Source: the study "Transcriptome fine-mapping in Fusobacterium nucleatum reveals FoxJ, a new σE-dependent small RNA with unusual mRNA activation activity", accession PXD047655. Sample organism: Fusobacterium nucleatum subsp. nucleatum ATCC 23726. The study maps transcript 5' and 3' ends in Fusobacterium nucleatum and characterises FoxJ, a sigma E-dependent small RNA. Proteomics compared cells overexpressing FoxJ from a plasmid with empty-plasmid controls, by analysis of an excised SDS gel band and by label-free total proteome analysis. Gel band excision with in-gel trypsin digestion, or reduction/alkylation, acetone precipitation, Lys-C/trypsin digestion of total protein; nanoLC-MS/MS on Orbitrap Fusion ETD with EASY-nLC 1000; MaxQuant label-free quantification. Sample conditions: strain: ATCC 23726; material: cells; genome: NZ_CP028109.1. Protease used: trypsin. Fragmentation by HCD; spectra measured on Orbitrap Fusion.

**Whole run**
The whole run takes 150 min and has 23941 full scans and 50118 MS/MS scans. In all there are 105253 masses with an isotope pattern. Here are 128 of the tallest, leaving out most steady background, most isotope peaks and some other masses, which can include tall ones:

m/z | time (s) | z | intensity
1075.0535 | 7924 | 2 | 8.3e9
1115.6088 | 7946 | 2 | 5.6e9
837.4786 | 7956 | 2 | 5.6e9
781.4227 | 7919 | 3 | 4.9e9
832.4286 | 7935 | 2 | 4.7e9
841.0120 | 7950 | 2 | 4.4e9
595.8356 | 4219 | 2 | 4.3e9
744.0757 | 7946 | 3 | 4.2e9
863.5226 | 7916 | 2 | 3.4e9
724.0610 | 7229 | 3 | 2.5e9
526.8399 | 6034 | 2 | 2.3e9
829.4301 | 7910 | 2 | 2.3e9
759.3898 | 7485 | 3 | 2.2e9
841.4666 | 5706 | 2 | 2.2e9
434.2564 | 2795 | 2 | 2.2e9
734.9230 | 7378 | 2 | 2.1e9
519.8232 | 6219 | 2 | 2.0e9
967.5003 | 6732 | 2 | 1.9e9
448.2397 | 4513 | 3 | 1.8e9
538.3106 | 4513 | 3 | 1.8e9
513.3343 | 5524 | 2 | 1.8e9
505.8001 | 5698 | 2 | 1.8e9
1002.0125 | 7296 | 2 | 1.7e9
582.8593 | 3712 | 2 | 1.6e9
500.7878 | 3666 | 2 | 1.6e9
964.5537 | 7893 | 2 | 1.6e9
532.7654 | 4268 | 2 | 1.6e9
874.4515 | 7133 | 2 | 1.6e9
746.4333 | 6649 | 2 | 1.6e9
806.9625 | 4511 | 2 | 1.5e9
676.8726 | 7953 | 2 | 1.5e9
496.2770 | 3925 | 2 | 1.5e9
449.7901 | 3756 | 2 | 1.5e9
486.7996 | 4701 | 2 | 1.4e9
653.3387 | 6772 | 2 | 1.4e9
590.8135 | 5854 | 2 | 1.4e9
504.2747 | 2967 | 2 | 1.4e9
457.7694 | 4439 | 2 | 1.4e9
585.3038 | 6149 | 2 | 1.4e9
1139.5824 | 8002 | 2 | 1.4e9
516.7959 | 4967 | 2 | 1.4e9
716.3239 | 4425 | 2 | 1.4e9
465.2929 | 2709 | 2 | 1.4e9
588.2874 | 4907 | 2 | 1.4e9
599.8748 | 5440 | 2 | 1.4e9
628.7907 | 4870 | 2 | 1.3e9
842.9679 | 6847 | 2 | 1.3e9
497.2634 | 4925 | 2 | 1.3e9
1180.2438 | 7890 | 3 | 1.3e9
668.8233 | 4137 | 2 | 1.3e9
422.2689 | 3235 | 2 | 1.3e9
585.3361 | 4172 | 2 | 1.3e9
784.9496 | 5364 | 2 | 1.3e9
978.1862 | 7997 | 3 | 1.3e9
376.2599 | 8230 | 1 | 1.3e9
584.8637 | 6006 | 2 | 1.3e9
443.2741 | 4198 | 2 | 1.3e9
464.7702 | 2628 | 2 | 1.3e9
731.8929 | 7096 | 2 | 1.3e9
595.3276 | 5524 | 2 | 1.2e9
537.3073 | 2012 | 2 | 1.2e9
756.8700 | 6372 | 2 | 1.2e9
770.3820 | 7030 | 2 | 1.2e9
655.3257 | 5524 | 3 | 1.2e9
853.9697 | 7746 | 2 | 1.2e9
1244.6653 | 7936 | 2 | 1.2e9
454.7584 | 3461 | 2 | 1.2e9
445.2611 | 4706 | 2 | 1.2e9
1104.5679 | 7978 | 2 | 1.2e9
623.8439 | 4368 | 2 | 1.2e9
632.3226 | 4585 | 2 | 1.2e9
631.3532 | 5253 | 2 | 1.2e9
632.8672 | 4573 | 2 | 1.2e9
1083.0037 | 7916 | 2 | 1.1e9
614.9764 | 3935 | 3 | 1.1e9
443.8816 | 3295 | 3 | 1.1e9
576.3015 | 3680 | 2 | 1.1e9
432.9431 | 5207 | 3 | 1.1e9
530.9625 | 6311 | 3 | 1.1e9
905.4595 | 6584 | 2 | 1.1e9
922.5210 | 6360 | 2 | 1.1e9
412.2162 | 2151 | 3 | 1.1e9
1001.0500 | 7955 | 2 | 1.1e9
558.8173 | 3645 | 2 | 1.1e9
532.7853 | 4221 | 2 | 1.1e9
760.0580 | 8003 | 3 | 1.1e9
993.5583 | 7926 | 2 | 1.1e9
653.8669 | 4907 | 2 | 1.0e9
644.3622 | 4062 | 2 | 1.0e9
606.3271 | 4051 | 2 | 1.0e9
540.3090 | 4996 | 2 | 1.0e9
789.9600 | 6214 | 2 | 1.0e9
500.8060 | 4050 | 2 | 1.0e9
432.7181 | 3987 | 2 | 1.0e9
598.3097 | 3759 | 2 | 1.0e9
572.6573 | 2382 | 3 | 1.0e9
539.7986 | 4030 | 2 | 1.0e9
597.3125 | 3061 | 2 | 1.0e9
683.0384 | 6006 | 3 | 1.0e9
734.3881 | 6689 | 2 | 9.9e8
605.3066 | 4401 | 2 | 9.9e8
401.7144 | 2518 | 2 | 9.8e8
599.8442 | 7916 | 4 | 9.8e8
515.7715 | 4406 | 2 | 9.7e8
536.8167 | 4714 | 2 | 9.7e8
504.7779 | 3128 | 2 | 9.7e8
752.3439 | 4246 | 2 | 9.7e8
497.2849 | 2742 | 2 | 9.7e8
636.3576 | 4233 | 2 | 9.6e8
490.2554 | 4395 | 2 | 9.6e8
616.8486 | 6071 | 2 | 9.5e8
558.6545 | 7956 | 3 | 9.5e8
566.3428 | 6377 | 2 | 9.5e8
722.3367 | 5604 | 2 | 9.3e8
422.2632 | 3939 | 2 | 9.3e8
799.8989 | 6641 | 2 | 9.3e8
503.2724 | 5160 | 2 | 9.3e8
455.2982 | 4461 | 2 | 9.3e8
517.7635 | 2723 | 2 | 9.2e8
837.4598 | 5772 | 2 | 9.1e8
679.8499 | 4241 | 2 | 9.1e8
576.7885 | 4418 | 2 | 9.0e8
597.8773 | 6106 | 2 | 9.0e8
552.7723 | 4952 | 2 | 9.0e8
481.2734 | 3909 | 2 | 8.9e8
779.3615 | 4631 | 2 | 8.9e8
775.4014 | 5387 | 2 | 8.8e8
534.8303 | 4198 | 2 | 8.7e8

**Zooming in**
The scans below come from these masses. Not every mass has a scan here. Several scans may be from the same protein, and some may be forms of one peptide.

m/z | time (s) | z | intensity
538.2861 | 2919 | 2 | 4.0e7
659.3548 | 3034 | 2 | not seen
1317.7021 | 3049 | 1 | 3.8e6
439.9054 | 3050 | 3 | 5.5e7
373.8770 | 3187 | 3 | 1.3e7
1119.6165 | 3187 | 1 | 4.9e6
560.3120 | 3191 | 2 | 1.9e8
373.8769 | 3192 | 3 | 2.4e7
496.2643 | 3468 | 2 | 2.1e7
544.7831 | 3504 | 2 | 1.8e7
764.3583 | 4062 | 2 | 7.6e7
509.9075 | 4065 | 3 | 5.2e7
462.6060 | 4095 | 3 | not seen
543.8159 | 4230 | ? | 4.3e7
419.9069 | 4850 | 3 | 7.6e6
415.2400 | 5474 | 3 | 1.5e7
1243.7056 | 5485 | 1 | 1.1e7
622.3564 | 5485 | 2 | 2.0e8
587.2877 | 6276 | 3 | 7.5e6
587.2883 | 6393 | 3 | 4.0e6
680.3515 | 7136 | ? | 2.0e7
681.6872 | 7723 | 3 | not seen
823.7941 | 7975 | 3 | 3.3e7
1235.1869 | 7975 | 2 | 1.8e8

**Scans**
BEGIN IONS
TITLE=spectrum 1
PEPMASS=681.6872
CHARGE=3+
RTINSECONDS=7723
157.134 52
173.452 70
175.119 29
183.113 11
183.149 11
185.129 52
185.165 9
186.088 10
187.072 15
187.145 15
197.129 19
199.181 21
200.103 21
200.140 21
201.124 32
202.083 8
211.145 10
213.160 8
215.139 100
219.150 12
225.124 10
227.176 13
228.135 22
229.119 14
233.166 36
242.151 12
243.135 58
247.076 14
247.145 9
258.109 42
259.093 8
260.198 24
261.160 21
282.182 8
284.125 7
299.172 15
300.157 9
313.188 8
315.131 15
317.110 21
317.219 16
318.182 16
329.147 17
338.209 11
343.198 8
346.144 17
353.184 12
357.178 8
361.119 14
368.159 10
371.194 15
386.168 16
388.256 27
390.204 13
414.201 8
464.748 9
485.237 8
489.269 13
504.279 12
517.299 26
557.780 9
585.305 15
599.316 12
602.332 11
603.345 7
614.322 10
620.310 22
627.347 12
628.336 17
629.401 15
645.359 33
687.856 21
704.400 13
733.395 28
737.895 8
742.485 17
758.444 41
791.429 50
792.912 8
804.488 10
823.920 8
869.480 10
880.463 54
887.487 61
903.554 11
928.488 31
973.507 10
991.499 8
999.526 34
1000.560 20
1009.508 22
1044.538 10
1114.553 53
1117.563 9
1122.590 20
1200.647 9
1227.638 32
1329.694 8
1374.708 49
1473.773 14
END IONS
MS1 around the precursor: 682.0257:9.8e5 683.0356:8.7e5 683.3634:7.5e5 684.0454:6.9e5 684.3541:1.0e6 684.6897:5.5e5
Fragment matches:
| m/z | ion |
|---|---|
| 175.12 | y1+ |
| 504.28 | y4+ |
| 603.35 | y5+ |
| 704.40 | y6+ |
| 791.43 | y7+ |
| 928.49 | y8+ |
| 464.75 | y8++ |
| 999.53 | y9+ |
| 1114.55 | y10+ |
| 557.78 | y10++ |
| 1227.64 | y11+ |
| 614.32 | y11++ |
| 1374.71 | y12+ |
| 687.86 | y12++ |
| 1473.77 | y13+ |
| 185.13 | b2+ |
| 371.19 | b4+ |
| 1044.54 | b10+ |
| 792.91 | y14-NH3++ |
| 353.18 | b4-H2O+ |
| 157.13 | a2+ |
| 343.20 | a4+ |
| 258.11 | int. AAD |
| 299.17 | int. AQV |
| 300.16 | int. IDA |
| 315.13 | int. DAQ |
| 329.15 | int. AADA |
| 386.17 | int. ADAQ |
| 414.20 | int. DAQV |
Peptide: IAADAQVFIDAHSTVTVER - 99%
From: Lysine 5,6-aminomutase alpha subunit (FN1863, Q8RHX7)

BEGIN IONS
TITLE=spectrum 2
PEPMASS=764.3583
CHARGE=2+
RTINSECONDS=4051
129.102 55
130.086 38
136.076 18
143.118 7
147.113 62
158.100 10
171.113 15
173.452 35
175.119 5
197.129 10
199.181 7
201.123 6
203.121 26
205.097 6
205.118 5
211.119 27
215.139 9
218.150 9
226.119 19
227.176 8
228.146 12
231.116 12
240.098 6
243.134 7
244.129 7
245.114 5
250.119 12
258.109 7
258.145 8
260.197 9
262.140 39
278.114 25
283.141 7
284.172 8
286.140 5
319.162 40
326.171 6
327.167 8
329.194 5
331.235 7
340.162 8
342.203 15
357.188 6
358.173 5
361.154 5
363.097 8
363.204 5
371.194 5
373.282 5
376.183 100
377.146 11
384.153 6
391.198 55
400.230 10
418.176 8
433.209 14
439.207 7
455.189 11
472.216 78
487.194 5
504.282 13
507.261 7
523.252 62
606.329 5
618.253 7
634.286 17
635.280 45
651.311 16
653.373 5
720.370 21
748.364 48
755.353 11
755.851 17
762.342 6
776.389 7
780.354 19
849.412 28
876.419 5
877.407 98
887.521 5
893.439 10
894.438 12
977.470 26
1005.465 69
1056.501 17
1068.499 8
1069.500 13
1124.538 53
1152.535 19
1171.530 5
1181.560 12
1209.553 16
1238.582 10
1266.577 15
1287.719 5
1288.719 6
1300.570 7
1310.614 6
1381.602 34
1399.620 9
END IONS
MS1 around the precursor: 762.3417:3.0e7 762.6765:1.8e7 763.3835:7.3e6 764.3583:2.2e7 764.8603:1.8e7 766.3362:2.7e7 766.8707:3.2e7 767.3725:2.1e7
Fragment matches:
| m/z | ion |
|---|---|
| 147.11 | y1+ |
| 262.14 | y2+ |
| 319.16 | y3+ |
| 376.18 | y4+ |
| 523.25 | y5+ |
| 651.31 | y6+ |
| 780.35 | y7+ |
| 893.44 | y8+ |
| 1056.50 | y9+ |
| 1171.53 | y10+ |
| 1300.57 | y11+ |
| 228.15 | b2+ |
| 357.19 | b3+ |
| 472.22 | b4+ |
| 635.28 | b5+ |
| 748.36 | b6+ |
| 877.41 | b7+ |
| 439.21 | b7++ |
| 1005.47 | b8+ |
| 1152.54 | b9+ |
| 1209.55 | b10+ |
| 1266.58 | b11+ |
| 1381.60 | b12+ |
| 129.10 | y1-H2O+ |
| 130.09 | y1-NH3+ |
| 244.13 | y2-H2O+ |
| 245.11 | y2-NH3+ |
| 358.17 | y4-H2O+ |
| 634.29 | y6-NH3+ |
| 762.34 | y7-H2O+ |
| 876.42 | y8-NH3+ |
| 211.12 | b2-NH3+ |
| 340.16 | b3-NH3+ |
| 455.19 | b4-NH3+ |
| 618.25 | b5-NH3+ |
| 329.19 | a3+ |
| 720.37 | a6+ |
| 849.41 | a7+ |
| 977.47 | a8+ |
| 1124.54 | a9+ |
| 1181.56 | a10+ |
| 1238.58 | a11+ |
| 755.35 | p-H2O++ |
| 755.85 | p-NH3++ |
| 205.10 | int. FG |
| 215.14 | int. LE-CO |
| 240.10 | int. EQ-H2O |
| 243.13 | int. LE |
| 258.11 | int. EQ |
| 371.19 | int. LEQ |
| 377.15 | int. FGGD |
| 136.08 | immonium Y |
Peptide: AREDYLEQFGGDK - 99%
From: Lysine 5,6-aminomutase alpha subunit (FN1863, Q8RHX7)

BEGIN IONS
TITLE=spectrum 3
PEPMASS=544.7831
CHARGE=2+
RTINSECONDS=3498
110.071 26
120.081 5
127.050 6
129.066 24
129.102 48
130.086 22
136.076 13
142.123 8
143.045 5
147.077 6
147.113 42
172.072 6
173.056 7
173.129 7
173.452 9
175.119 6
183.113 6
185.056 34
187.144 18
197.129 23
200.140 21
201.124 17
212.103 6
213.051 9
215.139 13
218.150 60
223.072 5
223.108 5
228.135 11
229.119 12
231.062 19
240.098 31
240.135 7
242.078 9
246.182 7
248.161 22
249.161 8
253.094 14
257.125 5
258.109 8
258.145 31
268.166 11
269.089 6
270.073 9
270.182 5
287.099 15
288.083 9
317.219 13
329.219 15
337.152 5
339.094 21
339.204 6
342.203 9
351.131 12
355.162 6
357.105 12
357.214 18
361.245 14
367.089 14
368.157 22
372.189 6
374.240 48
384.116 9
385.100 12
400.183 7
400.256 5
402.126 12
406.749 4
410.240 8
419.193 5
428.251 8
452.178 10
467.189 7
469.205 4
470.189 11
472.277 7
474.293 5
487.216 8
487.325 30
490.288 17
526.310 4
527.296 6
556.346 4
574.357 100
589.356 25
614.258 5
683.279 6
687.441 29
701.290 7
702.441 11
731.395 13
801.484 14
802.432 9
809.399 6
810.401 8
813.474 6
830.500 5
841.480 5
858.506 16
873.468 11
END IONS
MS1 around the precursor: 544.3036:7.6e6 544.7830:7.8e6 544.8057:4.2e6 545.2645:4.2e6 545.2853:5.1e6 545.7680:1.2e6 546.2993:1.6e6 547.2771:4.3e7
Fragment matches:
| m/z | ion |
|---|---|
| 147.11 | y1+ |
| 218.15 | y2+ |
| 317.22 | y3+ |
| 374.24 | y4+ |
| 487.33 | y5+ |
| 574.36 | y6+ |
| 687.44 | y7+ |
| 801.48 | y8+ |
| 858.51 | y9+ |
| 231.06 | b2+ |
| 288.08 | b3+ |
| 402.13 | b4+ |
| 129.10 | y1-H2O+ |
| 130.09 | y1-NH3+ |
| 200.14 | y2-H2O+ |
| 201.12 | y2-NH3+ |
| 357.21 | y4-NH3+ |
| 556.35 | y6-H2O+ |
| 841.48 | y9-NH3+ |
| 213.05 | b2-H2O+ |
| 270.07 | b3-H2O+ |
| 384.12 | b4-H2O+ |
| 385.10 | b4-NH3+ |
| 228.14 | int. GVA |
| 240.14 | int. SLG-H2O |
| 258.15 | int. SLG |
| 270.18 | int. LGV |
| 287.10 | int. N(deam)GN |
| 372.19 | int. GNIS |
| 400.18 | int. N(deam)GNI |
| 428.25 | int. NISL |
Peptide: DN(deam)GNISLGVAK - 95%
From: Lysine 5,6-aminomutase alpha subunit (FN1863, Q8RHX7)

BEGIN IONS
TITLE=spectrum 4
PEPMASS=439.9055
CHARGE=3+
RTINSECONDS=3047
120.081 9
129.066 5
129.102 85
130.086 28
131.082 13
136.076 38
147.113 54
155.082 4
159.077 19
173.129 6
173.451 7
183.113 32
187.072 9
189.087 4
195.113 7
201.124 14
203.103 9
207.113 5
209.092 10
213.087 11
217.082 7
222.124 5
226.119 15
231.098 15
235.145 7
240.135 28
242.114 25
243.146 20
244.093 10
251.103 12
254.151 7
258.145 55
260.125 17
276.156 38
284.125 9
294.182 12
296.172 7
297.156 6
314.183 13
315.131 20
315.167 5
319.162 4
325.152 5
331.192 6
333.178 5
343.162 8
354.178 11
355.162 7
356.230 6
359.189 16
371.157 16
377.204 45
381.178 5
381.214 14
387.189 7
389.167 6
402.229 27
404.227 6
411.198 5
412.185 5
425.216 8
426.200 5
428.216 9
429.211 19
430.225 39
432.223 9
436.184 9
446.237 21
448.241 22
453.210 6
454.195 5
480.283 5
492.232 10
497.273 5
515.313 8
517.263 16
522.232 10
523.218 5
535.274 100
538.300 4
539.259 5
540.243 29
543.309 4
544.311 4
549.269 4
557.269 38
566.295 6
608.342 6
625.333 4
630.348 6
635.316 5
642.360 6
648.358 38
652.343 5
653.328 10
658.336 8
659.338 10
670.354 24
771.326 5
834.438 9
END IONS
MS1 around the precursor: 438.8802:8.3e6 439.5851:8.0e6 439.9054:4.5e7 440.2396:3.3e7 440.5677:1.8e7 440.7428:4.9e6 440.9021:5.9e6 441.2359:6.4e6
Fragment matches:
| m/z | ion |
|---|---|
| 147.11 | y1+ |
| 276.16 | y2+ |
| 377.20 | y3+ |
| 448.24 | y4+ |
| 535.27 | y5+ |
| 648.36 | y6+ |
| 243.15 | b2+ |
| 314.18 | b3+ |
| 429.21 | b4+ |
| 557.27 | b5+ |
| 670.35 | b6+ |
| 129.10 | y1-H2O+ |
| 130.09 | y1-NH3+ |
| 258.15 | y2-H2O+ |
| 517.26 | y5-H2O+ |
| 630.35 | y6-H2O+ |
| 226.12 | b2-NH3+ |
| 296.17 | b3-H2O+ |
| 297.16 | b3-NH3+ |
| 411.20 | b4-H2O+ |
| 412.19 | b4-NH3+ |
| 539.26 | b5-H2O+ |
| 540.24 | b5-NH3+ |
| 652.34 | b6-H2O+ |
| 653.33 | b6-NH3+ |
| 642.36 | a6+ |
| 131.08 | int. SA-CO |
| 159.08 | int. SA |
| 173.13 | int. IS-CO |
| 183.11 | int. IS-H2O |
| 187.07 | int. AD |
| 201.12 | int. IS |
| 203.10 | int. TE-CO |
| 213.09 | int. TE-H2O |
| 231.10 | int. TE |
| 242.11 | int. SAT-H2O |
| 244.09 | int. DQ |
| 260.13 | int. SAT |
| 315.13 | int. ADQ |
| 315.17 | int. KAD |
| 389.17 | int. SATE |
| 428.22 | int. ADQL |
Peptide: NKADQLISATEK - 99%
From: Chaperone protein DnaK (dnaK, Q8RH05)
Probably co-isolated: EVEKPEGAVSFK [z=3] - y2+ 294.18, y3+ 381.21, y4+ 480.28, y6+ 608.34, y8+ 834.44

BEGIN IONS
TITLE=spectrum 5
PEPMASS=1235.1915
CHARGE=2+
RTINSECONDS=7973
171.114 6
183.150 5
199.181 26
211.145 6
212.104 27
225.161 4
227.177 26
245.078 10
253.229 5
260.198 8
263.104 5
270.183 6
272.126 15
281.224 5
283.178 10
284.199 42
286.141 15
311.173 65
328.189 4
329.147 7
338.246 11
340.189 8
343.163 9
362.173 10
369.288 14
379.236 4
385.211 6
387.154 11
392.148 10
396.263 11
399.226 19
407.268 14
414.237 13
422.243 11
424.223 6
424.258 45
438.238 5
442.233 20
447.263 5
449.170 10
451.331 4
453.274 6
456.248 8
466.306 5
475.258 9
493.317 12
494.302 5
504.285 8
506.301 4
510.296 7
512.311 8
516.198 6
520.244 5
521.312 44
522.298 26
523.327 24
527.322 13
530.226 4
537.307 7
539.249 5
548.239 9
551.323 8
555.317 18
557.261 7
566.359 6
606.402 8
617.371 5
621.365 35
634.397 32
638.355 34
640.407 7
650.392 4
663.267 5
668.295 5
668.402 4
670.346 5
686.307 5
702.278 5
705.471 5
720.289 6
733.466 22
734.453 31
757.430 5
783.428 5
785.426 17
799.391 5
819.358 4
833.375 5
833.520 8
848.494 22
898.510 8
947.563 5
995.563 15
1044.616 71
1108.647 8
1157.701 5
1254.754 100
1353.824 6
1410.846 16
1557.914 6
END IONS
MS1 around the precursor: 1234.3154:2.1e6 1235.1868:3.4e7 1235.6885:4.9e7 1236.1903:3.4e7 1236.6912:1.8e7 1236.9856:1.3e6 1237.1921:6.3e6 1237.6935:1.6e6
Fragment matches:
| m/z | ion |
|---|---|
| 260.20 | y2+ |
| 407.27 | y3+ |
| 522.30 | y4+ |
| 621.37 | y5+ |
| 734.45 | y6+ |
| 833.52 | y7+ |
| 947.56 | y8+ |
| 1044.62 | y9+ |
| 1157.70 | y10+ |
| 1254.75 | y11+ |
| 1353.82 | y12+ |
| 1410.85 | y13+ |
| 1557.91 | y14+ |
| 227.18 | b2+ |
| 284.20 | b3+ |
| 512.31 | b5+ |
| 668.40 | b7+ |
| 783.43 | b8+ |
| 504.29 | y4-H2O+ |
| 494.30 | b5-H2O+ |
| 551.32 | b6-H2O+ |
| 650.39 | b7-H2O+ |
| 199.18 | a2+ |
| 640.41 | a7+ |
| 272.13 | int. DGV |
| 286.14 | int. GID |
| 311.17 | int. PNV |
| 328.19 | int. IVD |
| 343.16 | int. GIDG |
| 362.17 | int. VDF |
| 385.21 | int. IDGV |
| 387.15 | int. DGVD |
| 392.15 | int. DEF |
| 399.23 | int. LGID |
| 422.24 | int. PLPN |
| 424.26 | int. LPNV |
| 449.17 | int. DEFG |
| 475.26 | int. IVDF |
| 521.31 | int. PLPNV |
| 523.33 | int. PNVIV |
| 634.40 | int. PLPNVI |
| 638.36 | int. PNVIVD |
Peptide: LLGIDGVDEFGVPLPNVIVDFIK - 99%
From: Lysine 5,6-aminomutase alpha subunit (FN1863, Q8RHX7)

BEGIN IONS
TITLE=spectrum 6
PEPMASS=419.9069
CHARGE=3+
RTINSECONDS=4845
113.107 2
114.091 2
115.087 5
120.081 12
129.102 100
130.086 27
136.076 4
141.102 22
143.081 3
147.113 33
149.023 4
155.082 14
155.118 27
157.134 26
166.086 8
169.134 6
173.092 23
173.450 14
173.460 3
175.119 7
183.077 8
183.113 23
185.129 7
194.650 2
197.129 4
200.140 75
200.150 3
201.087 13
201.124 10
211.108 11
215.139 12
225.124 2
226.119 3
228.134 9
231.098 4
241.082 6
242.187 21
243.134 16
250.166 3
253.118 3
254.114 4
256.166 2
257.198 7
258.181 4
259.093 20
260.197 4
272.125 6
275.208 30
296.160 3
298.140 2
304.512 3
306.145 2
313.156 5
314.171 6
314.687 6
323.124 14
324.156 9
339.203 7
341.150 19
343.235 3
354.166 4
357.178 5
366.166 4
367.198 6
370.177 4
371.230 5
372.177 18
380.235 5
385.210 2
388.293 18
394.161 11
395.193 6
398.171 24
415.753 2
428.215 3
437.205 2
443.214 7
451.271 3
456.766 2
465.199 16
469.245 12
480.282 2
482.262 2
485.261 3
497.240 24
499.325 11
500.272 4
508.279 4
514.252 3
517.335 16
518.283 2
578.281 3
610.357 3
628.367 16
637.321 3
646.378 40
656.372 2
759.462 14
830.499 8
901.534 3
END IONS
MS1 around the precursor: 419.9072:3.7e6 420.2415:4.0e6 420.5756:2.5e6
Fragment matches:
| m/z | ion |
|---|---|
| 147.11 | y1+ |
| 275.21 | y2+ |
| 388.29 | y3+ |
| 194.65 | y3++ |
| 517.34 | y4+ |
| 646.38 | y5+ |
| 759.46 | y6+ |
| 380.24 | y6++ |
| 830.50 | y7+ |
| 415.75 | y7++ |
| 901.53 | y8+ |
| 451.27 | y8++ |
| 228.13 | b2+ |
| 357.18 | b3+ |
| 428.22 | b4+ |
| 129.10 | y1-H2O+ |
| 130.09 | y1-NH3+ |
| 257.20 | y2-H2O+ |
| 258.18 | y2-NH3+ |
| 499.33 | y4-H2O+ |
| 250.17 | y4-H2O++ |
| 628.37 | y5-H2O+ |
| 314.69 | y5-H2O++ |
| 371.23 | y6-H2O++ |
| 211.11 | b2-NH3+ |
| 200.14 | a2+ |
| 254.11 | int. EAA-H2O |
| 256.17 | int. AAI |
| 272.13 | int. EAA |
| 296.16 | int. IEA-H2O |
| 314.17 | int. IEA |
| 354.17 | int. IEE-H2O |
| 372.18 | int. IEE |
| 385.21 | int. IEAA |
| 443.21 | int. AIEE |
| 485.26 | int. IEEL |
| 500.27 | int. EELK |
Peptide: NIEAAIEELKK - 99%
From: Chaperone protein DnaK (dnaK, Q8RH05)

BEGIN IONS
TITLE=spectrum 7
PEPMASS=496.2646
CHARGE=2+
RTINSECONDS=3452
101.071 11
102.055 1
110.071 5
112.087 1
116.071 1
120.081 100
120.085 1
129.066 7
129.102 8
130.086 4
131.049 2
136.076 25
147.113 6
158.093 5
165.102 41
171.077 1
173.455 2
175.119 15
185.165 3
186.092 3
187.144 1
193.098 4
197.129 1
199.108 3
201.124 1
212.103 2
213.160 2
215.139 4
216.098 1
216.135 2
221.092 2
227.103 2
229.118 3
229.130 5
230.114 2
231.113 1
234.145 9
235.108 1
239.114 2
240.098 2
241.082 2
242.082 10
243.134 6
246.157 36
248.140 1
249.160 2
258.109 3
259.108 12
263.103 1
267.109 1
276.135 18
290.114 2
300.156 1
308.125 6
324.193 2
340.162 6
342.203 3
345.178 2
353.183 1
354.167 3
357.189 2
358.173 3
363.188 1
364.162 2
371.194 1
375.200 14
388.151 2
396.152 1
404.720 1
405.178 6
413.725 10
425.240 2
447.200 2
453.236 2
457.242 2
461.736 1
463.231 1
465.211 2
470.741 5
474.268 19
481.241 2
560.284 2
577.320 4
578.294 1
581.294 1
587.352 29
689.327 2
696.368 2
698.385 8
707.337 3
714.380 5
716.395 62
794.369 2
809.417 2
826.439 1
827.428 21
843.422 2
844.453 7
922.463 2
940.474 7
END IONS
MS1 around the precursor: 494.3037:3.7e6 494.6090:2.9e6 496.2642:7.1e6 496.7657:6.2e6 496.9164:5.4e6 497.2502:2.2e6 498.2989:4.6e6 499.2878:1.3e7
Fragment matches:
| m/z | ion |
|---|---|
| 175.12 | y1+ |
| 246.16 | y2+ |
| 375.20 | y3+ |
| 474.27 | y4+ |
| 587.35 | y5+ |
| 716.40 | y6+ |
| 844.45 | y7+ |
| 276.14 | b2+ |
| 405.18 | b3+ |
| 158.09 | y1-NH3+ |
| 229.13 | y2-NH3+ |
| 357.19 | y3-H2O+ |
| 358.17 | y3-NH3+ |
| 457.24 | y4-NH3+ |
| 698.39 | y6-H2O+ |
| 826.44 | y7-H2O+ |
| 827.43 | y7-NH3+ |
| 413.73 | y7-H2O++ |
| 259.11 | b2-NH3+ |
| 388.15 | b3-NH3+ |
| 248.14 | a2+ |
| 185.17 | int. LV-CO |
| 201.12 | int. VE-CO |
| 213.16 | int. LV |
| 215.14 | int. EL-CO |
| 229.12 | int. VE |
| 230.11 | int. QE-CO |
| 240.10 | int. QE-H2O |
| 243.13 | int. EL |
| 258.11 | int. QE |
| 300.16 | int. VEA |
| 324.19 | int. ELV-H2O |
| 342.20 | int. ELV |
| 353.18 | int. QEL-H2O |
| 371.19 | int. QEL |
| 101.07 | immonium Q |
| 102.06 | immonium E |
| 112.09 | immonium R-NH3 |
| 120.08 | immonium F |
Peptide: FQELVEAR - 99%
From: Chaperone protein DnaK (dnaK, Q8RH05)
Probably co-isolated: GASGYLPEHTLESK [z=3] - b2+ 129.07, y1+ 147.11, b3+ 216.10, y2+ 234.15, y3+ 363.19, y5+ 577.32, y6+ 714.38, y7+ 843.42, y8+ 940.47

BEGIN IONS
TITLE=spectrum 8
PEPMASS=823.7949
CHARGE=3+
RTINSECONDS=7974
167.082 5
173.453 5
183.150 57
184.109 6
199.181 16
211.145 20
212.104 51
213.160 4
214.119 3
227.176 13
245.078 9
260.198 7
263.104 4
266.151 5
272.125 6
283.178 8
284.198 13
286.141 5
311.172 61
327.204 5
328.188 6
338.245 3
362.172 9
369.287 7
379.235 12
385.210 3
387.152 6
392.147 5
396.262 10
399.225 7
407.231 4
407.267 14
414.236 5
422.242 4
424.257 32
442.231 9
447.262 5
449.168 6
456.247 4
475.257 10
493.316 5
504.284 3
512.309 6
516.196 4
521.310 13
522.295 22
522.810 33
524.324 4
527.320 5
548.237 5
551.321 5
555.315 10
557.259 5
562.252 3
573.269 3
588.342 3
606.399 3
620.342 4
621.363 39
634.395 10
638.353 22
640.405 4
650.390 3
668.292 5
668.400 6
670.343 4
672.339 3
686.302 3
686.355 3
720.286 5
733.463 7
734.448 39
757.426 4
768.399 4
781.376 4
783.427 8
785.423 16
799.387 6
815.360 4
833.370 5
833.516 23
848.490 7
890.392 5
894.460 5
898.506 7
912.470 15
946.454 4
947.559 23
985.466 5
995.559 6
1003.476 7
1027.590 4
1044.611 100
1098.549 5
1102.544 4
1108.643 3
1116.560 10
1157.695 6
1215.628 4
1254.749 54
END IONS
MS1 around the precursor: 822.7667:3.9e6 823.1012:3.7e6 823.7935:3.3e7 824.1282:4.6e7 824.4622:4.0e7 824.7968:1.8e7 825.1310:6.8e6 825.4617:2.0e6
Same neutral mass as scan 5, at another charge and at about the same time. The peaks in common include that scan's y4+, y5+, y6+, y7+, y8+, y9+, y10+ and y11+.
Fragment matches:
| m/z | ion |
|---|---|
| 260.20 | y2+ |
| 407.27 | y3+ |
| 522.30 | y4+ |
| 621.36 | y5+ |
| 734.45 | y6+ |
| 833.52 | y7+ |
| 947.56 | y8+ |
| 1044.61 | y9+ |
| 522.81 | y9++ |
| 1157.70 | y10+ |
| 1254.75 | y11+ |
| 227.18 | b2+ |
| 284.20 | b3+ |
| 512.31 | b5+ |
| 668.40 | b7+ |
| 783.43 | b8+ |
| 912.47 | b9+ |
| 1116.56 | b11+ |
| 1215.63 | b12+ |
| 504.28 | y4-H2O+ |
| 1027.59 | y9-NH3+ |
| 551.32 | b6-H2O+ |
| 650.39 | b7-H2O+ |
| 894.46 | b9-H2O+ |
| 1098.55 | b11-H2O+ |
| 199.18 | a2+ |
| 640.41 | a7+ |
| 183.15 | int. PL-CO |
| 184.11 | int. PN-CO |
| 211.15 | int. PL |
| 212.10 | int. PN |
| 213.16 | int. VI |
| 214.12 | int. NV |
| 245.08 | int. DE |
| 263.10 | int. DF |
| 272.13 | int. DGV |
| 286.14 | int. GID |
| 311.17 | int. PNV |
| 327.20 | int. NVI |
| 328.19 | int. IVD |
| 362.17 | int. VDF |
| 385.21 | int. IDGV |
| 387.15 | int. DGVD |
| 392.15 | int. DEF |
| 399.23 | int. LGID |
| 422.24 | int. PLPN |
| 424.26 | int. LPNV |
| 449.17 | int. DEFG |
| 475.26 | int. IVDF |
| 521.31 | int. PLPNV |
| 634.40 | int. PLPNVI |
| 638.35 | int. PNVIVD |
Peptide: LLGIDGVDEFGVPLPNVIVDFIK - 99%
From: Lysine 5,6-aminomutase alpha subunit (FN1863, Q8RHX7)

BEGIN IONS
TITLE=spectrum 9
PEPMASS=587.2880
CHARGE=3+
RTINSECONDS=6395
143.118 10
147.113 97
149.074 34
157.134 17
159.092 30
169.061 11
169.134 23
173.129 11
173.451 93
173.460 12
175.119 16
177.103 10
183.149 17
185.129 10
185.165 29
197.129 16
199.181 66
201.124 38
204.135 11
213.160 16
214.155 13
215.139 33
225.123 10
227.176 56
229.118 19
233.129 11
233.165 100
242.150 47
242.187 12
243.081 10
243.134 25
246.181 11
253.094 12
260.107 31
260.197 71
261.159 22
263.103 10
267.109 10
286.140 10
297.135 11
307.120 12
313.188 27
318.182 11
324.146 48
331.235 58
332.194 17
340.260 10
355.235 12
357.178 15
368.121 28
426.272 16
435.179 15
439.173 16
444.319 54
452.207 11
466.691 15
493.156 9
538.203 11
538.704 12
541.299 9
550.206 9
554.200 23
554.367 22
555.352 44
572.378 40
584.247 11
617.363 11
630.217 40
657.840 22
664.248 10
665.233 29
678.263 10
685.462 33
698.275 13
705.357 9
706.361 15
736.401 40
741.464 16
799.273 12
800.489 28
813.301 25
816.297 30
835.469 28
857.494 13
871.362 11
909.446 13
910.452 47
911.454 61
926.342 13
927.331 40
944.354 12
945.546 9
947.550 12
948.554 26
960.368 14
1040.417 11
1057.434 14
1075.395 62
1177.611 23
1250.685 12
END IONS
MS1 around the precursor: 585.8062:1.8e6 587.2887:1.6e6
Fragment matches:
| m/z | ion |
|---|---|
| 147.11 | y1+ |
| 260.20 | y2+ |
| 331.24 | y3+ |
| 444.32 | y4+ |
| 572.38 | y5+ |
| 685.46 | y6+ |
| 800.49 | y7+ |
| 947.55 | y8+ |
| 1177.61 | y10+ |
| 657.84 | y11++ |
| 260.11 | b2+ |
| 698.28 | b5+ |
| 813.30 | b6+ |
| 960.37 | b7+ |
| 1075.40 | b8+ |
| 538.20 | b8++ |
| 242.19 | y2-H2O+ |
| 555.35 | y5-NH3+ |
| 243.08 | b2-NH3+ |
| 313.19 | int. QLA |
| 355.24 | int. IQL |
| 357.18 | int. DIQ |
| 368.12 | int. HDD |
| 426.27 | int. IQLA |
| 439.17 | int. WHD |
| 452.21 | int. QWH |
| 493.16 | int. DDFD |
| 554.20 | int. WHDD |
| 159.09 | immonium W |
| 538.70 | b8++ iso1 |
Peptide: MQWHDDFDIQLALK - 99%
From: Lysine 5,6-aminomutase alpha subunit (FN1863, Q8RHX7)
Probably co-isolated: ILLVSGFLGAGK [z=2] - y2+ 204.14, b2+ 227.18, y4+ 332.19, b3+ 340.26, y8+ 736.40, y9+ 835.47, y10+ 948.55

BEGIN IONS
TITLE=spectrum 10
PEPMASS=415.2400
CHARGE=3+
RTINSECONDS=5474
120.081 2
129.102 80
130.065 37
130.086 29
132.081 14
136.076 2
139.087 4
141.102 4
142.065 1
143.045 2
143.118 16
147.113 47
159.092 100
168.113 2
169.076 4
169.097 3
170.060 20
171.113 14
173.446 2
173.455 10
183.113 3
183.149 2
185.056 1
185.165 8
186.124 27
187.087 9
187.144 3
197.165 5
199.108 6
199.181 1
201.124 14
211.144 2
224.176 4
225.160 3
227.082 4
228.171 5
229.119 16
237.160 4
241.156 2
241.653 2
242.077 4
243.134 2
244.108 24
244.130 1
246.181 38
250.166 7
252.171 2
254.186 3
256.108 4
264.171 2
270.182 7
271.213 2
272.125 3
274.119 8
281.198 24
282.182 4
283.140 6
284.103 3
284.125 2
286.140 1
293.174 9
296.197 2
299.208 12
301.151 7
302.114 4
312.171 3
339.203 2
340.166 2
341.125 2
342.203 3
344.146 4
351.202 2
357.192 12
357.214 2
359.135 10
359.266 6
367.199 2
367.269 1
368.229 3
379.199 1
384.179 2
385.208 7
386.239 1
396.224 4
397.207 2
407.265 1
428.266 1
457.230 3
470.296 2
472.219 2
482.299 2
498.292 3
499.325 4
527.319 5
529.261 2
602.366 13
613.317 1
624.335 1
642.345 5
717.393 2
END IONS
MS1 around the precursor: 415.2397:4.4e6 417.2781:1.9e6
Fragment matches:
| m/z | ion |
|---|---|
| 147.11 | y1+ |
| 246.18 | y2+ |
| 359.27 | y3+ |
| 602.37 | y5+ |
| 717.39 | y6+ |
| 186.12 | b2+ |
| 299.21 | b3+ |
| 527.32 | b5+ |
| 642.35 | b6+ |
| 129.10 | y1-H2O+ |
| 130.09 | y1-NH3+ |
| 228.17 | y2-H2O+ |
| 293.17 | y5-NH3++ |
| 168.11 | b2-H2O+ |
| 169.10 | b2-NH3+ |
| 281.20 | b3-H2O+ |
| 282.18 | b3-NH3+ |
| 141.10 | b3-H2O++ |
| 396.22 | b4-H2O+ |
| 397.21 | b4-NH3+ |
| 199.11 | b4-NH3++ |
| 624.34 | b6-H2O+ |
| 271.21 | a3+ |
| 499.33 | a5+ |
| 143.12 | int. GL-CO |
| 171.11 | int. GL |
| 201.12 | int. LD-CO |
| 229.12 | int. LD |
| 244.11 | int. WG |
| 270.18 | int. GLV |
| 274.12 | int. DW-CO |
| 302.11 | int. DW |
| 342.20 | int. LDL |
| 344.15 | int. DLD |
| 357.19 | int. WGL |
| 357.21 | int. KLD |
| 359.14 | int. DWG |
| 457.23 | int. LDLD |
| 470.30 | int. KLDL |
| 472.22 | int. LDWG |
| 159.09 | immonium W |
Peptide: GKLDLDWGLVK - 99%
From: Lysine 5,6-aminomutase alpha subunit (FN1863, Q8RHX7)

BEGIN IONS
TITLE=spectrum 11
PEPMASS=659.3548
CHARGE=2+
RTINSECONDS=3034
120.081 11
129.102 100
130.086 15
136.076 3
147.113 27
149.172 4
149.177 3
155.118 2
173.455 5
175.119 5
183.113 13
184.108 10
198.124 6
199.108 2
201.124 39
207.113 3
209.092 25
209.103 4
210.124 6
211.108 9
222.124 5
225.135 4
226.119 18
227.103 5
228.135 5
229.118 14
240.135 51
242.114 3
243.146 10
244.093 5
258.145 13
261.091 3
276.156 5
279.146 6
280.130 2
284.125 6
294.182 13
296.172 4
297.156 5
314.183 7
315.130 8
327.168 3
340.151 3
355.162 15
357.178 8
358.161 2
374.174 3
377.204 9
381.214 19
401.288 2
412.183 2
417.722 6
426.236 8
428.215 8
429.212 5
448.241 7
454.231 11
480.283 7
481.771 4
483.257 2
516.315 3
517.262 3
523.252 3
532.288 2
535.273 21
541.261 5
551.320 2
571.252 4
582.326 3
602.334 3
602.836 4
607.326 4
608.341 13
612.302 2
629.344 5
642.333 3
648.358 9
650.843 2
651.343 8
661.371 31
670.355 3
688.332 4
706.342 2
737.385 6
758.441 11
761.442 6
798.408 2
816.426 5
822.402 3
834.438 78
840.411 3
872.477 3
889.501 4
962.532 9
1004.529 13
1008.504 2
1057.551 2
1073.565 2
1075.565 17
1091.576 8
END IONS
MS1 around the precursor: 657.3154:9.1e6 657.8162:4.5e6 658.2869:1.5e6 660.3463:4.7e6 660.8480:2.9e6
Same neutral mass as scan 4, in a different charge state and at about the same time. Recurring here: that scan's b4+, b6+, y1+, y2+, y3+, y4+, y5+ and y6+.
Fragment matches:
| m/z | ion |
|---|---|
| 147.11 | y1+ |
| 276.16 | y2+ |
| 377.20 | y3+ |
| 448.24 | y4+ |
| 535.27 | y5+ |
| 648.36 | y6+ |
| 761.44 | y7+ |
| 889.50 | y8+ |
| 1004.53 | y9+ |
| 1075.57 | y10+ |
| 602.33 | y11++ |
| 243.15 | b2+ |
| 314.18 | b3+ |
| 429.21 | b4+ |
| 670.36 | b6+ |
| 129.10 | y1-H2O+ |
| 130.09 | y1-NH3+ |
| 258.15 | y2-H2O+ |
| 517.26 | y5-H2O+ |
| 872.48 | y8-NH3+ |
| 1057.55 | y10-H2O+ |
| 225.14 | b2-H2O+ |
| 226.12 | b2-NH3+ |
| 296.17 | b3-H2O+ |
| 297.16 | b3-NH3+ |
| 412.18 | b4-NH3+ |
| 327.17 | b6-NH3++ |
| 650.84 | p-NH3++ |
| 315.13 | int. ADQ |
| 357.18 | int. DQL |
| 428.22 | int. ADQL |
| 602.84 | y11++ iso1 |
Peptide: NKADQLISATEK - 99%
From: Chaperone protein DnaK (dnaK, Q8RH05)
Probably co-isolated: EVEKPEGAVSFK [z=2] - b2+ 229.12, y2+ 294.18, b3+ 358.16, y3+ 381.21, y4+ 480.28, y5+ 551.32, y6+ 608.34, y7+ 737.39, y8+ 834.44, b8+ 840.41, y9+ 962.53, y10+ 1091.58

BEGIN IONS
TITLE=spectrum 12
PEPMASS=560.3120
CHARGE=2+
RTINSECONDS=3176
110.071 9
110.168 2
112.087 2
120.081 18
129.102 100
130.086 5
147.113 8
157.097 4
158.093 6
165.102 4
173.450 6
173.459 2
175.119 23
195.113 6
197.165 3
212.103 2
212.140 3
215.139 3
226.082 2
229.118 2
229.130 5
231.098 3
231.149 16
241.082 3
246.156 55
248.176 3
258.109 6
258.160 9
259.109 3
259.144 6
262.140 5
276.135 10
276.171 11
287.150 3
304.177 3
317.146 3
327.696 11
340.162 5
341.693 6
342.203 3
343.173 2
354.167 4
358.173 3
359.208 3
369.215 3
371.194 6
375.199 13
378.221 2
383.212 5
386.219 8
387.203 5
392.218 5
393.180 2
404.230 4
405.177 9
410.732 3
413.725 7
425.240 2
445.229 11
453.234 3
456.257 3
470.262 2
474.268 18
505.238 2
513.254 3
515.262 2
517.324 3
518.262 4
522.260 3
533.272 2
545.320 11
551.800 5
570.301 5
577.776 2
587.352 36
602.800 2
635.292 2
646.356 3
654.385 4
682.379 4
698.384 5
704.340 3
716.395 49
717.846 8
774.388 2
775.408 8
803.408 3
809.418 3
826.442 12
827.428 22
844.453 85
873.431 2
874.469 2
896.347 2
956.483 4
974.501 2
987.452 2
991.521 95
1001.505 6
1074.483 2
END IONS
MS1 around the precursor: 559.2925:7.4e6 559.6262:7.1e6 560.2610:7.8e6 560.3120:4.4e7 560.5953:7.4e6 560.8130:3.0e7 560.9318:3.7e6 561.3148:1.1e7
Relative to scan 7, this peptide measures about 128.09 Da heavier. Shared peaks include that scan's y1+, y2+, y3+, y4+, y5+, y6+ and y7+. Moved by the same mass: that scan's b2+ to 404.23 (b3+ here), b3+ to 533.27 (b4+ here).
Fragment matches:
| m/z | ion |
|---|---|
| 175.12 | y1+ |
| 246.16 | y2+ |
| 375.20 | y3+ |
| 474.27 | y4+ |
| 587.35 | y5+ |
| 716.40 | y6+ |
| 844.45 | y7+ |
| 991.52 | y8+ |
| 276.17 | b2+ |
| 404.23 | b3+ |
| 533.27 | b4+ |
| 646.36 | b5+ |
| 874.47 | b7+ |
| 158.09 | y1-NH3+ |
| 229.13 | y2-NH3+ |
| 358.17 | y3-NH3+ |
| 456.26 | y4-H2O+ |
| 698.38 | y6-H2O+ |
| 826.44 | y7-H2O+ |
| 827.43 | y7-NH3+ |
| 413.73 | y7-H2O++ |
| 974.50 | y8-NH3+ |
| 258.16 | b2-H2O+ |
| 259.14 | b2-NH3+ |
| 386.22 | b3-H2O+ |
| 387.20 | b3-NH3+ |
| 515.26 | b4-H2O+ |
| 248.18 | a2+ |
| 551.80 | p-NH3++ |
| 229.12 | int. VE |
| 258.11 | int. QE |
| 276.14 | int. FQ |
| 342.20 | int. ELV |
| 371.19 | int. QEL |
| 405.18 | int. FQE |
| 470.26 | int. QELV |
| 518.26 | int. FQEL |
| 112.09 | immonium R-NH3 |
| 120.08 | immonium F |
Peptide: KFQELVEAR - 99%
From: Chaperone protein DnaK (dnaK, Q8RH05)
Probably co-isolated: FRIQHTMEENMDK [z=3] - y1+ 147.11, y2+ 262.14, b2+ 304.18, y3+ 393.18, b4+ 545.32, b5+ 682.38, y7+ 896.35

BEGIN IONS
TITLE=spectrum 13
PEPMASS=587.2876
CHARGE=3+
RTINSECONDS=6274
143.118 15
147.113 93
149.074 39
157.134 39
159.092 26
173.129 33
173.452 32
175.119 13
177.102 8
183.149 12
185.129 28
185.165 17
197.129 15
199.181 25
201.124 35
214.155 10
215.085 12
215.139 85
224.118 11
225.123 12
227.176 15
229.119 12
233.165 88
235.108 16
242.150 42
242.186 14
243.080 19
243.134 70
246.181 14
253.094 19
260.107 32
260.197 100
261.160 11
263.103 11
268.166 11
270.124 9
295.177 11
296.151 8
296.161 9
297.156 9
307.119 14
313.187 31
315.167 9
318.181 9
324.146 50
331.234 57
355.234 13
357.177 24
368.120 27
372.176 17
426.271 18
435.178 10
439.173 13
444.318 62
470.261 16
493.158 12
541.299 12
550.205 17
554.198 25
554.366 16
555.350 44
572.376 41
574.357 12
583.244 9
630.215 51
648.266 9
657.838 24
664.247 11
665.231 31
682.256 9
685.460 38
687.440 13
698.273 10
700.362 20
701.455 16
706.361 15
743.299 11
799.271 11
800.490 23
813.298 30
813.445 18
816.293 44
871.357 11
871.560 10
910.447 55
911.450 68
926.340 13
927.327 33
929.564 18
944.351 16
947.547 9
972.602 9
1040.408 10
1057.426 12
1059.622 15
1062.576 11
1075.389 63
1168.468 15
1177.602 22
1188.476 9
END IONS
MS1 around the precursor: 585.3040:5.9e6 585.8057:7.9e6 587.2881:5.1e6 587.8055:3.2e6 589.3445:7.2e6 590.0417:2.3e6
Same precursor as scan 9, but 2 min earlier. Recurring here: that scan's y3+, y4+, y5+, y6+, y7+, y8+, y10+ and y11++.
Fragment matches:
| m/z | ion |
|---|---|
| 147.11 | y1+ |
| 260.20 | y2+ |
| 331.23 | y3+ |
| 444.32 | y4+ |
| 572.38 | y5+ |
| 685.46 | y6+ |
| 800.49 | y7+ |
| 947.55 | y8+ |
| 1062.58 | y9+ |
| 1177.60 | y10+ |
| 657.84 | y11++ |
| 260.11 | b2+ |
| 583.24 | b4+ |
| 698.27 | b5+ |
| 813.30 | b6+ |
| 1075.39 | b8+ |
| 1188.48 | b9+ |
| 242.19 | y2-H2O+ |
| 555.35 | y5-NH3+ |
| 243.08 | b2-NH3+ |
| 313.19 | int. QLA |
| 355.23 | int. IQL |
| 357.18 | int. DIQ |
| 368.12 | int. HDD |
| 426.27 | int. IQLA |
| 439.17 | int. WHD |
| 470.26 | int. DIQL |
| 493.16 | int. DDFD |
| 554.20 | int. WHDD |
| 159.09 | immonium W |
Peptide: MQWHDDFDIQLALK - 99%
From: Lysine 5,6-aminomutase alpha subunit (FN1863, Q8RHX7)
Probably co-isolated: LEELLNSIKI [z=2] - b2+ 243.13, b3+ 372.18, y5+ 574.36, y6+ 687.44, y8+ 929.56

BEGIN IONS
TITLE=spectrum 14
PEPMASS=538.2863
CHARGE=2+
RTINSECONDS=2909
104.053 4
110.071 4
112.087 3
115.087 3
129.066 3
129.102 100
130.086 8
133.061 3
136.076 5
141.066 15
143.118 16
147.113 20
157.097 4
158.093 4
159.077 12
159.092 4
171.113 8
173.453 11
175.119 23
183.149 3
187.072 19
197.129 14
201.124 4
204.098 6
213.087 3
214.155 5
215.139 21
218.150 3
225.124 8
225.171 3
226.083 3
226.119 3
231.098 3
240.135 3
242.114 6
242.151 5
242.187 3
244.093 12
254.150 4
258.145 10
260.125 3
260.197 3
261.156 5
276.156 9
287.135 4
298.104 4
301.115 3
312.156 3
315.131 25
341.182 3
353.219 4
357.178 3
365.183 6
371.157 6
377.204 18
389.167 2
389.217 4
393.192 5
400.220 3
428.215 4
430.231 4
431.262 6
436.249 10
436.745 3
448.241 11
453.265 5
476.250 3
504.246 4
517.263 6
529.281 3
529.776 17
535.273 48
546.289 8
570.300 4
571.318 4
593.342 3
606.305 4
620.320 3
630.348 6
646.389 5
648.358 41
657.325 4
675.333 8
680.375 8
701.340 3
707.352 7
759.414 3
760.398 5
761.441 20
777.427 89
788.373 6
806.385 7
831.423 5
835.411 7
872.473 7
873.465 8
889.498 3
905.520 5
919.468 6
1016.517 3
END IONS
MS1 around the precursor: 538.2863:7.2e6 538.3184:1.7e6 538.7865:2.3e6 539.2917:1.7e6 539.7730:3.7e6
Compared with scan 4, this peptide measures about 242.14 Da lighter. Recurring here: scan 4's y1+, y2+, y3+, y4+, y5+ and y6+. Moved by the same mass: that scan's b4+ to 187.07 (b2+ here), b5+ to 315.13 (b3+ here), b6+ to 428.22 (b4+ here).
Fragment matches:
| m/z | ion |
|---|---|
| 147.11 | y1+ |
| 276.16 | y2+ |
| 377.20 | y3+ |
| 448.24 | y4+ |
| 535.27 | y5+ |
| 648.36 | y6+ |
| 761.44 | y7+ |
| 889.50 | y8+ |
| 187.07 | b2+ |
| 315.13 | b3+ |
| 428.22 | b4+ |
| 129.10 | y1-H2O+ |
| 130.09 | y1-NH3+ |
| 258.15 | y2-H2O+ |
| 430.23 | y4-H2O+ |
| 517.26 | y5-H2O+ |
| 630.35 | y6-H2O+ |
| 872.47 | y8-NH3+ |
| 436.25 | y8-H2O++ |
| 436.75 | y8-NH3++ |
| 298.10 | b3-NH3+ |
| 159.08 | a2+ |
| 287.14 | a3+ |
| 400.22 | a4+ |
| 529.28 | p-H2O++ |
| 529.78 | p-NH3++ |
| 242.11 | int. SAT-H2O |
| 260.13 | int. SAT |
| 357.18 | int. DQL |
| 389.17 | int. SATE |
Peptide: ADQLISATEK - 99%
From: Chaperone protein DnaK (dnaK, Q8RH05)
Probably co-isolated: EIQTNVSMR [z=2] - y1+ 175.12, y3+ 393.19, y5+ 606.31, y6+ 707.35, y7+ 835.41

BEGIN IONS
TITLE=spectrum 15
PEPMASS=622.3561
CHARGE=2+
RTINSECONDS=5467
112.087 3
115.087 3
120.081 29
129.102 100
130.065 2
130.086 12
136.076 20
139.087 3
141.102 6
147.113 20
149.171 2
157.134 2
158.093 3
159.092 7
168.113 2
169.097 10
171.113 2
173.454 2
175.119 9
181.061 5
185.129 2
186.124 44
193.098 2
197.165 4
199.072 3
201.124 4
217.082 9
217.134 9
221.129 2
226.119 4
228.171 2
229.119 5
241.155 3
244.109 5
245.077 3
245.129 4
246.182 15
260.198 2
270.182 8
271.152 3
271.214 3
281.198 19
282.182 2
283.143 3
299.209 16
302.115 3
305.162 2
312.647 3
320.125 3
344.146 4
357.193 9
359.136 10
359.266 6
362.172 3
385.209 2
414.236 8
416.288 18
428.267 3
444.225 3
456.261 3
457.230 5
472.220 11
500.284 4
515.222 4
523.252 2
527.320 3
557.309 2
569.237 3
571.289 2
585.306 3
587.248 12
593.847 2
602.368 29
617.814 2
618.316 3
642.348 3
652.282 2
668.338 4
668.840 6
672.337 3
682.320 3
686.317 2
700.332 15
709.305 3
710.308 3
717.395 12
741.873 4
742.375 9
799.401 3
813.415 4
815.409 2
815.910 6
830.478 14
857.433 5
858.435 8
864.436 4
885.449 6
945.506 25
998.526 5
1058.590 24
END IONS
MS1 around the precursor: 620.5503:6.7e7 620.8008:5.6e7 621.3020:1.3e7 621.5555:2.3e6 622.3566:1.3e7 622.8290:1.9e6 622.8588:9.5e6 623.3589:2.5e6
Same neutral mass as scan 10, at another charge and at about the same time. The peaks in common include scan 10's b3+, b5+, b6+, y1+, y2+, y3+, y5+ and y6+.
Fragment matches:
| m/z | ion |
|---|---|
| 147.11 | y1+ |
| 246.18 | y2+ |
| 359.27 | y3+ |
| 416.29 | y4+ |
| 602.37 | y5+ |
| 717.40 | y6+ |
| 830.48 | y7+ |
| 945.51 | y8+ |
| 1058.59 | y9+ |
| 593.85 | y10++ |
| 186.12 | b2+ |
| 299.21 | b3+ |
| 414.24 | b4+ |
| 527.32 | b5+ |
| 642.35 | b6+ |
| 885.45 | b8+ |
| 998.53 | b9+ |
| 129.10 | y1-H2O+ |
| 130.09 | y1-NH3+ |
| 228.17 | y2-H2O+ |
| 168.11 | b2-H2O+ |
| 169.10 | b2-NH3+ |
| 281.20 | b3-H2O+ |
| 282.18 | b3-NH3+ |
| 271.21 | a3+ |
| 270.18 | int. GLV |
| 344.15 | int. DLD |
| 357.19 | int. WGL |
| 359.14 | int. DWG |
| 456.26 | int. WGLV |
| 457.23 | int. LDLD |
| 472.22 | int. LDWG |
| 159.09 | immonium W |
Peptide: GKLDLDWGLVK - 99%
From: Lysine 5,6-aminomutase alpha subunit (FN1863, Q8RHX7)

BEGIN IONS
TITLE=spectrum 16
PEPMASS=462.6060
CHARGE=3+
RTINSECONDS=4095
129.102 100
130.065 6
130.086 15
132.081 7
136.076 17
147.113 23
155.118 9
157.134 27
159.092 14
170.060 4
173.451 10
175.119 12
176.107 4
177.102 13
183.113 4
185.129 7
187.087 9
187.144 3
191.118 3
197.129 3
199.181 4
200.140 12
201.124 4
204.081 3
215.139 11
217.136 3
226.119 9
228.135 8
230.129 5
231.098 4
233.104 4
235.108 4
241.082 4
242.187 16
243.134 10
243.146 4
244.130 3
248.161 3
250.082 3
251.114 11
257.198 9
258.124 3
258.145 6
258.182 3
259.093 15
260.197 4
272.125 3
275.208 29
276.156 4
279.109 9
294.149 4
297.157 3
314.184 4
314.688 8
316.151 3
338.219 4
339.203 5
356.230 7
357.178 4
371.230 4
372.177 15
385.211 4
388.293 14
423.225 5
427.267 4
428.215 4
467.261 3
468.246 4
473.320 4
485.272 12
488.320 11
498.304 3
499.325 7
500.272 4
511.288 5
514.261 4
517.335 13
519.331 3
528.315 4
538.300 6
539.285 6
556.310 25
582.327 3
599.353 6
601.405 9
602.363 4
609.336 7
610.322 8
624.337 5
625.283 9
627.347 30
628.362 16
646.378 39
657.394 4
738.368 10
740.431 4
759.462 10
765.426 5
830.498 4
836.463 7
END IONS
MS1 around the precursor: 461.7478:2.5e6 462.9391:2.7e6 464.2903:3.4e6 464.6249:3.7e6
Against scan 6, this peptide measures about 128.10 Da heavier. Recurring here: that scan's y1+, y2+, y3+, y4+, y5+, y6+ and y7+. Shifted by that mass: that scan's b2+ to 356.23 (b3+ here), b3+ to 485.27 (b4+ here), b4+ to 556.31 (b5+ here).
Fragment matches:
| m/z | ion |
|---|---|
| 147.11 | y1+ |
| 275.21 | y2+ |
| 388.29 | y3+ |
| 517.34 | y4+ |
| 646.38 | y5+ |
| 759.46 | y6+ |
| 830.50 | y7+ |
| 243.15 | b2+ |
| 356.23 | b3+ |
| 485.27 | b4+ |
| 556.31 | b5+ |
| 627.35 | b6+ |
| 740.43 | b7+ |
| 129.10 | y1-H2O+ |
| 130.09 | y1-NH3+ |
| 257.20 | y2-H2O+ |
| 258.18 | y2-NH3+ |
| 499.33 | y4-H2O+ |
| 628.36 | y5-H2O+ |
| 314.69 | y5-H2O++ |
| 371.23 | y6-H2O++ |
| 226.12 | b2-NH3+ |
| 338.22 | b3-H2O+ |
| 339.20 | b3-NH3+ |
| 467.26 | b4-H2O+ |
| 468.25 | b4-NH3+ |
| 538.30 | b5-H2O+ |
| 539.29 | b5-NH3+ |
| 609.34 | b6-H2O+ |
| 610.32 | b6-NH3+ |
| 528.32 | a5+ |
| 599.35 | a6+ |
| 272.13 | int. EAA |
| 357.18 | int. NIE |
| 372.18 | int. IEE |
| 385.21 | int. IEAA |
| 428.22 | int. NIEA |
| 500.27 | int. EELK |
Peptide: KNIEAAIEELKK - 99%
From: Chaperone protein DnaK (dnaK, Q8RH05)

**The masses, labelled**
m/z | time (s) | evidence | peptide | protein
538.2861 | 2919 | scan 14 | ADQLISATEK | dnaK
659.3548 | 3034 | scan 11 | NKADQLISATEK | dnaK
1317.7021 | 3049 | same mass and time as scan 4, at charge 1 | NKADQLISATEK | dnaK
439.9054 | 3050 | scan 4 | NKADQLISATEK | dnaK
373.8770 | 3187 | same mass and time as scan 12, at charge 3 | KFQELVEAR | dnaK
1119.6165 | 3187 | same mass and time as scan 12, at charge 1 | KFQELVEAR | dnaK
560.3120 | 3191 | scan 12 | KFQELVEAR | dnaK
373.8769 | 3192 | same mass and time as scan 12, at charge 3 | KFQELVEAR | dnaK
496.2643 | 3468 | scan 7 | FQELVEAR | dnaK
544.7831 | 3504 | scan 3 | DN(deam)GNISLGVAK | FN1863
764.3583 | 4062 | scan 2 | AREDYLEQFGGDK | FN1863
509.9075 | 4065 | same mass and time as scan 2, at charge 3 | AREDYLEQFGGDK | FN1863
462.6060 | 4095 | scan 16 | KNIEAAIEELKK | dnaK
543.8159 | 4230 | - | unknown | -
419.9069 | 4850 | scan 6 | NIEAAIEELKK | dnaK
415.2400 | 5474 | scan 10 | GKLDLDWGLVK | FN1863
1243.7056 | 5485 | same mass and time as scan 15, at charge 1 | GKLDLDWGLVK | FN1863
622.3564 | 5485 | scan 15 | GKLDLDWGLVK | FN1863
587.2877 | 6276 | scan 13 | MQWHDDFDIQLALK | FN1863
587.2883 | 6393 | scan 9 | MQWHDDFDIQLALK | FN1863
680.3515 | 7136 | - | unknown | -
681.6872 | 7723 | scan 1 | IAADAQVFIDAHSTVTVER | FN1863
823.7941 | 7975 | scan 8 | LLGIDGVDEFGVPLPNVIVDFIK | FN1863
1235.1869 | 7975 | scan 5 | LLGIDGVDEFGVPLPNVIVDFIK | FN1863

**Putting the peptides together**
- Scans 1, 2, 3, 5, 8, 9, 10, 13 and 15: 6 peptides of Lysine 5,6-aminomutase alpha subunit (FN1863, Q8RHX7). These scans cover residues 2-12, 21-39, 44-77, 107-120 and 136-148 of its 518 residues.
- Scans 4, 6, 7, 11, 12, 14 and 16: 6 peptides of Chaperone protein DnaK (dnaK, Q8RH05). These scans cover residues 499-519 and 534-545 of its 607 residues.